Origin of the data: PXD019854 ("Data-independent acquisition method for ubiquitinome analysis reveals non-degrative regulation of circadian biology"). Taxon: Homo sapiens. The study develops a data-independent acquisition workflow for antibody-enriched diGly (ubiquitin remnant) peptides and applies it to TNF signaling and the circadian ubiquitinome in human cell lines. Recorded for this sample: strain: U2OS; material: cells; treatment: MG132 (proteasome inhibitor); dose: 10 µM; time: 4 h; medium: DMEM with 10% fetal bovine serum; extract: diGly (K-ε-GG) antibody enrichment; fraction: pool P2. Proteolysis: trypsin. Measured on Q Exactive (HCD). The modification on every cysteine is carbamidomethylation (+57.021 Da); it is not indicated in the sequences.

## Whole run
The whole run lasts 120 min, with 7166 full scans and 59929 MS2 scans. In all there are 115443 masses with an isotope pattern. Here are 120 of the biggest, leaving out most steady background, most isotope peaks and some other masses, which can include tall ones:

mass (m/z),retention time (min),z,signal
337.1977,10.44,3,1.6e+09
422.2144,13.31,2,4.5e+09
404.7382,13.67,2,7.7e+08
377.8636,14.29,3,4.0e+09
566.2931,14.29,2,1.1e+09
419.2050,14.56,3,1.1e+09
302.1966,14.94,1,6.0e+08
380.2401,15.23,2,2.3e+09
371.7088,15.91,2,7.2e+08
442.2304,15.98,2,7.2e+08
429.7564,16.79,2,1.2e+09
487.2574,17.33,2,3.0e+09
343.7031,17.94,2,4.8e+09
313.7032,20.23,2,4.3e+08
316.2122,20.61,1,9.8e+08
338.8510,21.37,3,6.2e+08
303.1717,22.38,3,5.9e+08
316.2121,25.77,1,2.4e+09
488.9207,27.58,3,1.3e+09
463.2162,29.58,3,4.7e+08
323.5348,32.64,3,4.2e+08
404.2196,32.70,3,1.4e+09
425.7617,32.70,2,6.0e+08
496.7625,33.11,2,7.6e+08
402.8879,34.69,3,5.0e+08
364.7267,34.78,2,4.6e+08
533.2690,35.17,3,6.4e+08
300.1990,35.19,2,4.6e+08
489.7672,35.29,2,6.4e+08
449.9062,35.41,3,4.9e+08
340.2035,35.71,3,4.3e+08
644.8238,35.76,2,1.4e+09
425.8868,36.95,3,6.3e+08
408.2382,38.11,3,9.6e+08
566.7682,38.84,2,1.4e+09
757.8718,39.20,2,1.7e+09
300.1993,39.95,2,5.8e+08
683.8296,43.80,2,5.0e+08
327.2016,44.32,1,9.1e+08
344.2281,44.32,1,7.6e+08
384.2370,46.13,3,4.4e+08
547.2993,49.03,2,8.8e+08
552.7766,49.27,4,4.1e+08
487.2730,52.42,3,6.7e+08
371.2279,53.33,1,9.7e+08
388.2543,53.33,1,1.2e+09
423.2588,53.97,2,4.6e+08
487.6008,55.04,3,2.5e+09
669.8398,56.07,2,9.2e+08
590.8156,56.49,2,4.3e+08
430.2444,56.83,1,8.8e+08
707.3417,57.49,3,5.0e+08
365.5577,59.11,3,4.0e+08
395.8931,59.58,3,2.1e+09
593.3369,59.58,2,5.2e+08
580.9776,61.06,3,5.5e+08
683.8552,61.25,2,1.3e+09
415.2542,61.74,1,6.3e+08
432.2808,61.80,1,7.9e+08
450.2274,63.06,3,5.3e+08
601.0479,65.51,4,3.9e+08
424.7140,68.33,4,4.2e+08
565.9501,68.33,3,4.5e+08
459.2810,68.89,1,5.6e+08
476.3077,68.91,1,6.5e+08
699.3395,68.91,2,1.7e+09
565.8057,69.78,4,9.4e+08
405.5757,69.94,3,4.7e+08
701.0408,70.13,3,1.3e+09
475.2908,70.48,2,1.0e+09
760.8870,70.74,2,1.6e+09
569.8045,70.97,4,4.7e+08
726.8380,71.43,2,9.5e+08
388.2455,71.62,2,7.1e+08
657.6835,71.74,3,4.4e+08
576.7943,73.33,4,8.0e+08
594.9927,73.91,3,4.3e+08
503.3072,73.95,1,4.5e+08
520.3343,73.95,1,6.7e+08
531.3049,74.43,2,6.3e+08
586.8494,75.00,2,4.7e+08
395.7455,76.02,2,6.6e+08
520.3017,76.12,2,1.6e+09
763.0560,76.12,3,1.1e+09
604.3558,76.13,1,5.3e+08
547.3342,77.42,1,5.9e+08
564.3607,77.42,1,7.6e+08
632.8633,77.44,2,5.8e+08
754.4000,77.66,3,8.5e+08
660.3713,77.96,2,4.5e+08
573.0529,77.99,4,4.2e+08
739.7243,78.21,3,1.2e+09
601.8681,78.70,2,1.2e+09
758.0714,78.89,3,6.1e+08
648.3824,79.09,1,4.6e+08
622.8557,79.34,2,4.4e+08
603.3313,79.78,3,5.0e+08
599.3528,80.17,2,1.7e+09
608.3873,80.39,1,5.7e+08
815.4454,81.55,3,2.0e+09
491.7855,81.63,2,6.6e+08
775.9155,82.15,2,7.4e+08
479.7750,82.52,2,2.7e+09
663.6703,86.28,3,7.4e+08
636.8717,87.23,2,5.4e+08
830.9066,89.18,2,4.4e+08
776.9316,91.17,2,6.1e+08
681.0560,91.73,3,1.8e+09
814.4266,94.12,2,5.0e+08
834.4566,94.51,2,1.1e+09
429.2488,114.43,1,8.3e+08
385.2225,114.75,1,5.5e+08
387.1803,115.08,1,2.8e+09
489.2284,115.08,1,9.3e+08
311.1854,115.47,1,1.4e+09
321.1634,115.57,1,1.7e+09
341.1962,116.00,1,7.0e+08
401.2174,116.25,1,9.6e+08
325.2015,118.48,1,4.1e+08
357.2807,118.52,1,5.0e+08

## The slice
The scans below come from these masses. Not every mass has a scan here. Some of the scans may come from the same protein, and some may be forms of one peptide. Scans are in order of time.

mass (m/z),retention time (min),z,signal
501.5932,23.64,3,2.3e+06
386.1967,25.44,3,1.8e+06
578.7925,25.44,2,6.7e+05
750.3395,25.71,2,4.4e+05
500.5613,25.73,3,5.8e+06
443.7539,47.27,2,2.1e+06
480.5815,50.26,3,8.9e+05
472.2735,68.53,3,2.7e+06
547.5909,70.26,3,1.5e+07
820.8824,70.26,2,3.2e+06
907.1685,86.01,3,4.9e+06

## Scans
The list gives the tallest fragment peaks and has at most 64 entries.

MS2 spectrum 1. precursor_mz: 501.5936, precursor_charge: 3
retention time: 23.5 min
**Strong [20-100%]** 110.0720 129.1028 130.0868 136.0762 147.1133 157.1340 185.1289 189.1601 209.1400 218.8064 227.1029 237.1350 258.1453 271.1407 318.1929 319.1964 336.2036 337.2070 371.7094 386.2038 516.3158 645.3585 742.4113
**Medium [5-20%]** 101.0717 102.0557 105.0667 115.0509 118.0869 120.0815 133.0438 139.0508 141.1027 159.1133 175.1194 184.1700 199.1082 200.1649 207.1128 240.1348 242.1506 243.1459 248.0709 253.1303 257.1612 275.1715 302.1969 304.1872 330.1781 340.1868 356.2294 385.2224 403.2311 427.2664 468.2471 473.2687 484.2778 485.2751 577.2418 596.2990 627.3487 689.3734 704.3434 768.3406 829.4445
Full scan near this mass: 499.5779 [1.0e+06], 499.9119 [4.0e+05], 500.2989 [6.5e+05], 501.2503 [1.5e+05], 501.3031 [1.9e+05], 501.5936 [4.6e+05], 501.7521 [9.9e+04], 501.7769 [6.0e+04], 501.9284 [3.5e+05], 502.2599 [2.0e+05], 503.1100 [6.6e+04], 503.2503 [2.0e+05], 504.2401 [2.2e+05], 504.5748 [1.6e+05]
Ions assigned: y1 +K = 147.11 | y2 +Q = 275.17 | y3 +Q = 403.23 | y4 +L = 516.32 | y5 +E = 645.36 | y6 +P = 742.41 | y6++ = 371.71 | y7 +S = 829.44 | b2 +AL = 185.13 | b3 +K[GG] = 427.27 | y1-H2O = 129.10 | y1-NH3 = 130.09 | y2-H2O = 257.16 | y2-NH3 = 258.15 | y3-H2O = 385.22 | y3-NH3 = 386.20 | y5-H2O = 627.35 | a2 = 157.13 | internal PEL = 340.19 | internal PELQ = 468.25 | internal K[GG]SCS = 577.24 | imm Q = 101.07 | imm E = 102.06 | imm C(cam) = 133.04
Leading candidate: ALK[GG]SCSPELQQK - confident
From: Carbonyl reductase [NADPH] 1 (CBR1, P16152)

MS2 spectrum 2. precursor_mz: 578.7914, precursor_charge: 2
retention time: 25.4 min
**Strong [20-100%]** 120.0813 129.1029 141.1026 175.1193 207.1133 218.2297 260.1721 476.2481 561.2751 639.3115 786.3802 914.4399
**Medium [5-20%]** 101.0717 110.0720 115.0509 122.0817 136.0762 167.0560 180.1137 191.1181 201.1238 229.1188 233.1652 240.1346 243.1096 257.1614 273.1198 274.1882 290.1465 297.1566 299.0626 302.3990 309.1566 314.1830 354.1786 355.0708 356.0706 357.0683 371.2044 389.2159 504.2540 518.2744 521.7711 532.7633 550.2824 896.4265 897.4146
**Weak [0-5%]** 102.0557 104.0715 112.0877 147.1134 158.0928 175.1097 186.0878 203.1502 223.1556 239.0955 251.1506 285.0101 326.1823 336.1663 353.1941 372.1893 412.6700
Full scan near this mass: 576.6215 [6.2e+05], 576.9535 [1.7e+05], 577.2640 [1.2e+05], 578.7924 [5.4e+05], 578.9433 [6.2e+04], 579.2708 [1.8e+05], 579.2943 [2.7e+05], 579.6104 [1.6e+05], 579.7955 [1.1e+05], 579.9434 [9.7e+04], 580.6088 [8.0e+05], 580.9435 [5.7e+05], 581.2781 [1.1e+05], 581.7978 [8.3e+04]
Ions assigned: y1 +R = 175.12 | y2 +D = 290.15 | y3 +V = 389.22 | y4 +S = 476.25 | y5 +Y = 639.31 | y6 +F = 786.38 | y7 +Q = 914.44 | b2 +K[GG]Q = 371.20 | b3 +F = 518.27 | y1-NH3 = 158.09 | y2-NH3 = 273.12 | y3-NH3 = 372.19 | y7-H2O = 896.43 | y7-NH3 = 897.41 | b2-H2O = 353.19 | b2-NH3 = 354.18 | imm Q = 101.07 | imm R-NH3 = 112.09 | imm F = 120.08 | imm Y = 136.08
Leading candidate: K[GG]QFYSVDR - confident
From: 1-phosphatidylinositol 4,5-bisphosphate phosphodiesterase gamma-1 (PLCG1, P19174)

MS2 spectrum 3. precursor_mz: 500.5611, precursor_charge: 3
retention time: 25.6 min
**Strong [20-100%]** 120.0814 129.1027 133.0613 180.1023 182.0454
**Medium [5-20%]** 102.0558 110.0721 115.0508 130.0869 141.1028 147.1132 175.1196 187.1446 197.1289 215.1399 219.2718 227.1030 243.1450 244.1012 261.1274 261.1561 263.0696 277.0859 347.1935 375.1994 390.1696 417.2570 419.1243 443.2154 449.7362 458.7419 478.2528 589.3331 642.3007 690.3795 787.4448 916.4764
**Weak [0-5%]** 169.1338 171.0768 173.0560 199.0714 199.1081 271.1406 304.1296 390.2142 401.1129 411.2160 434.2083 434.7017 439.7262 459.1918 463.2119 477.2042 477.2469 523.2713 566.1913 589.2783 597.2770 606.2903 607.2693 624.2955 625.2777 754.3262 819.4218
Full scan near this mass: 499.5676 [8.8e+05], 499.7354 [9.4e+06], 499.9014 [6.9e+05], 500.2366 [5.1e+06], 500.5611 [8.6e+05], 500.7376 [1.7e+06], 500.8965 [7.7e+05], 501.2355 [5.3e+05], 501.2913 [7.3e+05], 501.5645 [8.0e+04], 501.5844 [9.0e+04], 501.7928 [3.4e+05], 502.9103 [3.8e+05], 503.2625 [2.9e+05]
Ions assigned: y1 +K = 147.11 | y3 +AE = 347.19 | y4 +K[GG] = 589.33 | y5 +T = 690.38 | y6 +E = 819.42 | y7 +P = 916.48 | y7++ = 458.74 | b2 +DM[Oxidation] = 263.07 | y1-H2O = 129.10 | y1-NH3 = 130.09 | y7-H2O++ = 449.74 | y8-H2O++ = 523.27 | b2-CH4SO = 199.07 | b4-H2O = 419.12 | b5-H2O = 566.19 | imm E = 102.06 | imm F = 120.08
Leading candidate: DM[Oxidation]SSFPETK[GG]AEK - confident
From: 1-phosphatidylinositol 4,5-bisphosphate phosphodiesterase gamma-1 (PLCG1, P19174)

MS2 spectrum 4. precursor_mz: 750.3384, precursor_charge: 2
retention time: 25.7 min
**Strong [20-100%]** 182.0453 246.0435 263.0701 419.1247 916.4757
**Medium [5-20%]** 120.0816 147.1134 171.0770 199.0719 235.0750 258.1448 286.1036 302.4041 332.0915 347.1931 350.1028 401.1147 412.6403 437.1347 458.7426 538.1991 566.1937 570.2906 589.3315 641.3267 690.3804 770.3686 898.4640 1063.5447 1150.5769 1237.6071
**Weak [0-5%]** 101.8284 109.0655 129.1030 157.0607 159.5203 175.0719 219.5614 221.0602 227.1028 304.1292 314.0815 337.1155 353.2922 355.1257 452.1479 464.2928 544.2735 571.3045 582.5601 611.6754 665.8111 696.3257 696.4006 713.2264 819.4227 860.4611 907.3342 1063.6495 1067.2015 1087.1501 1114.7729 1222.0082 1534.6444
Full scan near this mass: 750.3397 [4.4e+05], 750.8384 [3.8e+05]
The same neutral mass as scan 3, at another charge and at about the same time. The peaks in common include that scan's b2, y1, y3, y4, y5, y6, y7 and y7++.
Ions assigned: y1 +K = 147.11 | y3 +AE = 347.19 | y4 +K[GG] = 589.33 | y5 +T = 690.38 | y6 +E = 819.42 | y7 +P = 916.48 | y7++ = 458.74 | y8 +F = 1063.54 | y9 +S = 1150.58 | y10 +S = 1237.61 | b2 +DM[Oxidation] = 263.07 | b3 +S = 350.10 | b4 +S = 437.13 | y1-H2O = 129.10 | y2-H2O = 258.14 | y7-H2O = 898.46 | b2-CH4SO = 199.07 | b3-CH4SO = 286.10 | b3-H2O = 332.09 | b4-H2O = 419.12 | b5-H2O = 566.19 | a2 = 235.08 | internal SS-H2O = 157.06 | internal SS = 175.07 | internal PE = 227.10 | internal ETK[GG]A = 544.27 | internal PETK[GG] = 570.29 | internal PETK[GG]A = 641.33 | internal PETK[GG]AE = 770.37 | imm F = 120.08
Leading candidate: DM[Oxidation]SSFPETK[GG]AEK - confident
From: 1-phosphatidylinositol 4,5-bisphosphate phosphodiesterase gamma-1 (PLCG1, P19174)

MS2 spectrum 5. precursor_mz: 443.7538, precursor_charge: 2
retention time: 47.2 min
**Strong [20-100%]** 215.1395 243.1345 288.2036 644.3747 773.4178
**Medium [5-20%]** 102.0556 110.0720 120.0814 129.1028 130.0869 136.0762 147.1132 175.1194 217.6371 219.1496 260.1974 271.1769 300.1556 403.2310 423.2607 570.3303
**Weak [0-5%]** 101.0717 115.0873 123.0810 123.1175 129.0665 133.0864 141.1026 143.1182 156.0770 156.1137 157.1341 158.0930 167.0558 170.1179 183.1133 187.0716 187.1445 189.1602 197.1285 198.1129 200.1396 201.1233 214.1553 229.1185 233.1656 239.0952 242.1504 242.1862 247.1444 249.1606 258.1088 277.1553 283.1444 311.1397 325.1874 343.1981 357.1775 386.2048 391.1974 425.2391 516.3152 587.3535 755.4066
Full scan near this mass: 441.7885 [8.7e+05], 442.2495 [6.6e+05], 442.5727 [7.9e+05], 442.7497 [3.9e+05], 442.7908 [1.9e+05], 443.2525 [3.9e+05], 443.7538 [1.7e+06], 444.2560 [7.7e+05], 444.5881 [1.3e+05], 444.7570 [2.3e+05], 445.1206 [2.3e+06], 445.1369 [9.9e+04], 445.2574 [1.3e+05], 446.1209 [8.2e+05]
Ions assigned: y1 +R = 175.12 | y2 +I = 288.20 | y3 +D = 403.23 | y4 +I = 516.32 | y5 +A = 587.35 | y6 +G = 644.37 | y7 +E = 773.42 | b2 +IE = 243.13 | b3 +G = 300.16 | y1-NH3 = 158.09 | y2-NH3 = 271.18 | y3-NH3 = 386.20 | y5-NH3 = 570.33 | y7-H2O = 755.41 | a2 = 215.14 | internal GA-CO = 101.07 | internal GA = 129.07 | internal EG = 187.07 | internal ID-CO = 201.12 | internal ID = 229.12 | internal GAI = 242.15 | internal EGA = 258.11 | internal GAID = 357.18 | imm E = 102.06
Leading candidate: IEGAIDIR - confident
From: 1-phosphatidylinositol 4,5-bisphosphate phosphodiesterase gamma-1 (PLCG1, P19174)

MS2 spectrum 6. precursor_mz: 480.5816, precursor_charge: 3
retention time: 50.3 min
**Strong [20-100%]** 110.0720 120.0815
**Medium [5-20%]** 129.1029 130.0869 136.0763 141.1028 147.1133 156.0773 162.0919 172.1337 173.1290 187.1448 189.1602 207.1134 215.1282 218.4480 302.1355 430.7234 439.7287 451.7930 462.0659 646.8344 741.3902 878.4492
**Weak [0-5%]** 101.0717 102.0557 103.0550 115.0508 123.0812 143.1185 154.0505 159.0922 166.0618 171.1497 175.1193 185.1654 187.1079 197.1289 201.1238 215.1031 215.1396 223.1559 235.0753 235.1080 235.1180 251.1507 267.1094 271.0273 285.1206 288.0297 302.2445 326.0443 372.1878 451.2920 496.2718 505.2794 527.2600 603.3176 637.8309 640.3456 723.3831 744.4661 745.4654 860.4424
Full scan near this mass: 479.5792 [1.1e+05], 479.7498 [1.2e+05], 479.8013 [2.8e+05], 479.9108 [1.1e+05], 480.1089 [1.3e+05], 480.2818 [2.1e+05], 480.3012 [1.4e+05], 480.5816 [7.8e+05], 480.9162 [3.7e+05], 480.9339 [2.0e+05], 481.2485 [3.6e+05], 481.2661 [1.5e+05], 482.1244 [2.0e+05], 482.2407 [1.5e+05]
Ions assigned: y1 +H = 156.08 | y2 +E = 285.12 | y3 +K[GG] = 527.26 | y4 +I = 640.35 | y5 +T = 741.39 | y6 +H = 878.45 | y6++ = 439.73 | y7++ +L = 496.27 | y9++ +DV = 603.32 | y10++ +S = 646.83 | b2 +FS = 235.11 | y2-H2O = 267.11 | y5-H2O = 723.38 | y6-H2O = 860.44 | y6-H2O++ = 430.72 | y10-H2O++ = 637.83 | a2 = 207.11 | internal DV-CO = 187.11 | internal TI-CO = 187.14 | internal TI-H2O = 197.13 | internal DV = 215.10 | internal TI = 215.14 | internal LH-CO = 223.16 | internal LH = 251.15 | internal SDV = 302.14 | internal K[GG]E = 372.19 | imm E = 102.06 | imm H = 110.07 | imm F = 120.08
Leading candidate: FSDVLHTIK[GG]EH - confident
From: 1-phosphatidylinositol 4,5-bisphosphate phosphodiesterase gamma-1 (PLCG1, P19174)

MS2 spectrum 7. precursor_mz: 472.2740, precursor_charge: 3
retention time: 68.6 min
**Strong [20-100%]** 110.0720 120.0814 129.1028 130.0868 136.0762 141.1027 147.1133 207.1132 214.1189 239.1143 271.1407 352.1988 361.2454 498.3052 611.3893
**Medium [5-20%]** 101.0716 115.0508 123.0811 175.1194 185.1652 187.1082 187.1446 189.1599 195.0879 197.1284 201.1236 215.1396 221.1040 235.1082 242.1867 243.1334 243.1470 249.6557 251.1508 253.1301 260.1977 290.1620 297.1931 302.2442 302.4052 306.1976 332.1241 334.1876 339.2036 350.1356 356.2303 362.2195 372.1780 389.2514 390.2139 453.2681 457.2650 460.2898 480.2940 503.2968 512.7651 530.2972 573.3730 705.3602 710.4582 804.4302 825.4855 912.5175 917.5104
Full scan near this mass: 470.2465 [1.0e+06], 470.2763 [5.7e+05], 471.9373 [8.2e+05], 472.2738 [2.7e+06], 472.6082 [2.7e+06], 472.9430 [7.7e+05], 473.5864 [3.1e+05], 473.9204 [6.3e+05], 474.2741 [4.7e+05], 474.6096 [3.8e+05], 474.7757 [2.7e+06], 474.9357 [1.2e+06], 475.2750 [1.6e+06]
Ions assigned: y1 +K = 147.11 | y2 +I = 260.20 | y3 +T = 361.25 | y4 +H = 498.31 | y4++ = 249.66 | y5 +L = 611.39 | y5++ = 306.20 | y6 +V = 710.46 | y7 +D = 825.49 | y8 +S = 912.52 | y9++ +F = 530.30 | b2 +IK[GG] = 356.23 | b3 +F = 503.30 | b5 +SD = 705.36 | b6 +V = 804.43 | b7 +L = 917.51 | y1-H2O = 129.10 | y1-NH3 = 130.09 | y2-H2O = 242.19 | y4-H2O = 480.29 | y5-H2O++ = 297.19 | b2-NH3 = 339.20 | b3-H2O++ = 243.15 | internal TI-CO = 187.14 | internal TI-H2O = 197.13 | internal FS-CO = 207.11 | internal TI = 215.14 | internal HT-H2O = 221.10 | internal FS = 235.11 | internal HT = 239.11 | internal LH = 251.15 | internal FSD-H2O = 332.12 | internal LHT-H2O = 334.19 | internal FSD = 350.14 | internal LHT = 352.20 | internal K[GG]F-CO = 362.22 | internal K[GG]F = 390.21 | imm H = 110.07 | imm F = 120.08
Leading candidate: IK[GG]FSDVLHTIK - confident
From: 1-phosphatidylinositol 4,5-bisphosphate phosphodiesterase gamma-1 (PLCG1, P19174)

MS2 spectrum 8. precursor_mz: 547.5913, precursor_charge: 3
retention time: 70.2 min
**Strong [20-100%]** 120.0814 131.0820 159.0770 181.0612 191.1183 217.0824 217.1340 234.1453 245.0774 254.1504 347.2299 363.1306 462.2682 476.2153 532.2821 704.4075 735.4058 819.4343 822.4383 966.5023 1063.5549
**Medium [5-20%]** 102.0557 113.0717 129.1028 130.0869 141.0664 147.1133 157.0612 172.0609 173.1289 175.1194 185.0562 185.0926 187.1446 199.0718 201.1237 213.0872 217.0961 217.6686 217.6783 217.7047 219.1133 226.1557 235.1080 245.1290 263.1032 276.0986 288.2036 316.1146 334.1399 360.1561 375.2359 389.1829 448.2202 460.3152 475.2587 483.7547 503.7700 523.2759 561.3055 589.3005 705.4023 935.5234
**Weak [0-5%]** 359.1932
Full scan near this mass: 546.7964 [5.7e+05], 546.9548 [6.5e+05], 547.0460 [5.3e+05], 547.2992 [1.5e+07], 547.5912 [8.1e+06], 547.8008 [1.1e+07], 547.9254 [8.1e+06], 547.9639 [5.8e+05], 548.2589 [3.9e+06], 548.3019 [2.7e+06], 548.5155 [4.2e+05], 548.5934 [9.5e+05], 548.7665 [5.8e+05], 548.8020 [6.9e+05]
Ions assigned: y1 +R = 175.12 | y2 +L = 288.20 | y3 +S = 375.24 | y4 +S = 462.27 | y5 +K[GG] = 704.41 | y6 +D = 819.43 | y7 +F = 966.50 | y7++ = 483.75 | y8 +P = 1063.55 | y8++ = 532.28 | b2 +DE = 245.08 | b3 +A = 316.11 | y8-H2O++ = 523.28 | a2 = 217.08 | internal AFD = 334.14 | internal FDP = 360.16 | imm E = 102.06 | imm F = 120.08
Leading candidate: DEAFDPFDK[GG]SSLR - confident
From: 1-phosphatidylinositol 4,5-bisphosphate phosphodiesterase gamma-1 (PLCG1, P19174)

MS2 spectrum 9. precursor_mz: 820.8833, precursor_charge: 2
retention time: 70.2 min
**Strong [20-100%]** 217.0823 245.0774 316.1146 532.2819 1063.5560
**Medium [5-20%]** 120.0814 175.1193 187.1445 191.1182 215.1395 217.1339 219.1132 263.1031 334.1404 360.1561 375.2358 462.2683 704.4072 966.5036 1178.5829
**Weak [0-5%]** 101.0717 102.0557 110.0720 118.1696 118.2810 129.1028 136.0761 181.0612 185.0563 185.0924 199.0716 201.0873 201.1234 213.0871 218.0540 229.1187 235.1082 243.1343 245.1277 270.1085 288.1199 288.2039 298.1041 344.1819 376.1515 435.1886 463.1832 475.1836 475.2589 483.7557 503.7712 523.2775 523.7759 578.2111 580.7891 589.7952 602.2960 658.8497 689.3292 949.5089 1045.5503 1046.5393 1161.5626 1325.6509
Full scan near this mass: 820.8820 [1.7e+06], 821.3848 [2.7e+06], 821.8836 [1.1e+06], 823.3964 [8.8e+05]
The same neutral mass as scan 8, in a different charge state and at about the same time. The peaks in common include that scan's y2, y3, y4, y5, y7, y7++, y8 and y8++.
Ions assigned: y1 +R = 175.12 | y2 +L = 288.20 | y3 +S = 375.24 | y4 +S = 462.27 | y5 +K[GG] = 704.41 | y7 +FD = 966.50 | y7++ = 483.76 | y8 +P = 1063.56 | y8++ = 532.28 | y9 +D = 1178.58 | y9++ = 589.80 | y10 +F = 1325.65 | b2 +DE = 245.08 | b3 +A = 316.11 | b4 +F = 463.18 | b5 +D = 578.21 | y8-H2O = 1045.55 | y8-H2O++ = 523.28 | y9-NH3 = 1161.56 | y9-H2O++ = 580.79 | b3-H2O = 298.10 | a2 = 217.08 | a3 = 288.12 | a4 = 435.19 | internal DP-CO = 185.09 | internal AF-CO = 191.12 | internal EA = 201.09 | internal SL = 201.12 | internal DP = 213.09 | internal PF-CO = 217.13 | internal AF = 219.11 | internal FD-CO = 235.11 | internal PF = 245.13 | internal FD = 263.10 | internal AFD = 334.14 | internal FDP = 360.16 | internal DPFD = 475.18 | internal PFDK[GG] = 602.30 | internal PFDK[GG]S = 689.33 | imm E = 102.06 | imm F = 120.08 | y8-H2O++ iso1 = 523.78
Leading candidate: DEAFDPFDK[GG]SSLR - confident
From: 1-phosphatidylinositol 4,5-bisphosphate phosphodiesterase gamma-1 (PLCG1, P19174)

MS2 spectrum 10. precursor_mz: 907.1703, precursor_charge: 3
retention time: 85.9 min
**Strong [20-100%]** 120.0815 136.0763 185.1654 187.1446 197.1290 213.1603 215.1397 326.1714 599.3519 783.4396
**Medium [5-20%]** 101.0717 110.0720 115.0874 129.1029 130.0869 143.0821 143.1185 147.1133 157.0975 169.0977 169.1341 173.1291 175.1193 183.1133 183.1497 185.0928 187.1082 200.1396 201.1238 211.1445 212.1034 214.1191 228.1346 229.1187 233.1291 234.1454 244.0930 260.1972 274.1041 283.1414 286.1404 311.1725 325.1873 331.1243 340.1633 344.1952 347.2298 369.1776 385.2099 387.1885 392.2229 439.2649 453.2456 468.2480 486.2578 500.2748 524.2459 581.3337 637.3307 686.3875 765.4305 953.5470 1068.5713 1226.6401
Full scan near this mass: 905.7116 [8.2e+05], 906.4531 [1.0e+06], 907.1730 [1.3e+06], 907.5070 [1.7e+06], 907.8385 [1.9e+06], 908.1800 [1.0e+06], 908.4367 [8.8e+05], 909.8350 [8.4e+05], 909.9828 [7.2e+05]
Ions assigned: y1 +K = 147.11 | y2 +L = 260.20 | y5 +PNQ = 599.35 | y6 +S = 686.39 | y7 +P = 783.44 | y7++ = 392.22 | y9 +GL = 953.55 | y10 +D = 1068.57 | y12 +SA = 1226.64 | b2 +VL = 213.16 | b4 +GD = 385.21 | b5 +T = 486.26 | y1-H2O = 129.10 | y1-NH3 = 130.09 | y7-H2O = 765.43 | b5-H2O = 468.25 | b6-H2O = 581.33 | a2 = 185.17 | internal ADG = 244.09 | internal GDT = 274.10 | internal LGD = 286.14 | internal PVE = 326.17 | internal SADG = 331.12 | internal PNQ = 340.16 | internal LGDT = 387.19 | internal K[GG]PV = 439.26 | internal PNQL = 453.25 | internal PSPNQ = 524.25 | internal PSPNQL = 637.33 | imm Q = 101.07
Leading candidate: VLGDTLLTK[GG]PVEISADGLPSPNQLK - probable
From: 1-phosphatidylinositol 4,5-bisphosphate phosphodiesterase gamma-1 (PLCG1, P19174)

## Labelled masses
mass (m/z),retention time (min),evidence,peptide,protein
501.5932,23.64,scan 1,ALK[GG]SCSPELQQK,CBR1
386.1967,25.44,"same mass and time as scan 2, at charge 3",K[GG]QFYSVDR,PLCG1
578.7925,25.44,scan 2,K[GG]QFYSVDR,PLCG1
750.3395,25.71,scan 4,DM[Oxidation]SSFPETK[GG]AEK,PLCG1
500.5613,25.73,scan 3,DM[Oxidation]SSFPETK[GG]AEK,PLCG1
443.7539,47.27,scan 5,IEGAIDIR,PLCG1
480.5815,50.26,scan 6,FSDVLHTIK[GG]EH,PLCG1
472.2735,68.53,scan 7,IK[GG]FSDVLHTIK,PLCG1
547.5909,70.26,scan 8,DEAFDPFDK[GG]SSLR,PLCG1
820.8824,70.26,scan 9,DEAFDPFDK[GG]SSLR,PLCG1
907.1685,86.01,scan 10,VLGDTLLTK[GG]PVEISADGLPSPNQLK,PLCG1

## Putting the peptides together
- Scans 2, 3, 4, 5, 6, 7, 8, 9 and 10: 7 peptides of 1-phosphatidylinositol 4,5-bisphosphate phosphodiesterase gamma-1 (PLCG1, P19174). These scans cover residues 69-76, 159-166, 388-400, 432-456, 979-990 and 1071-1083 of its 1290 residues.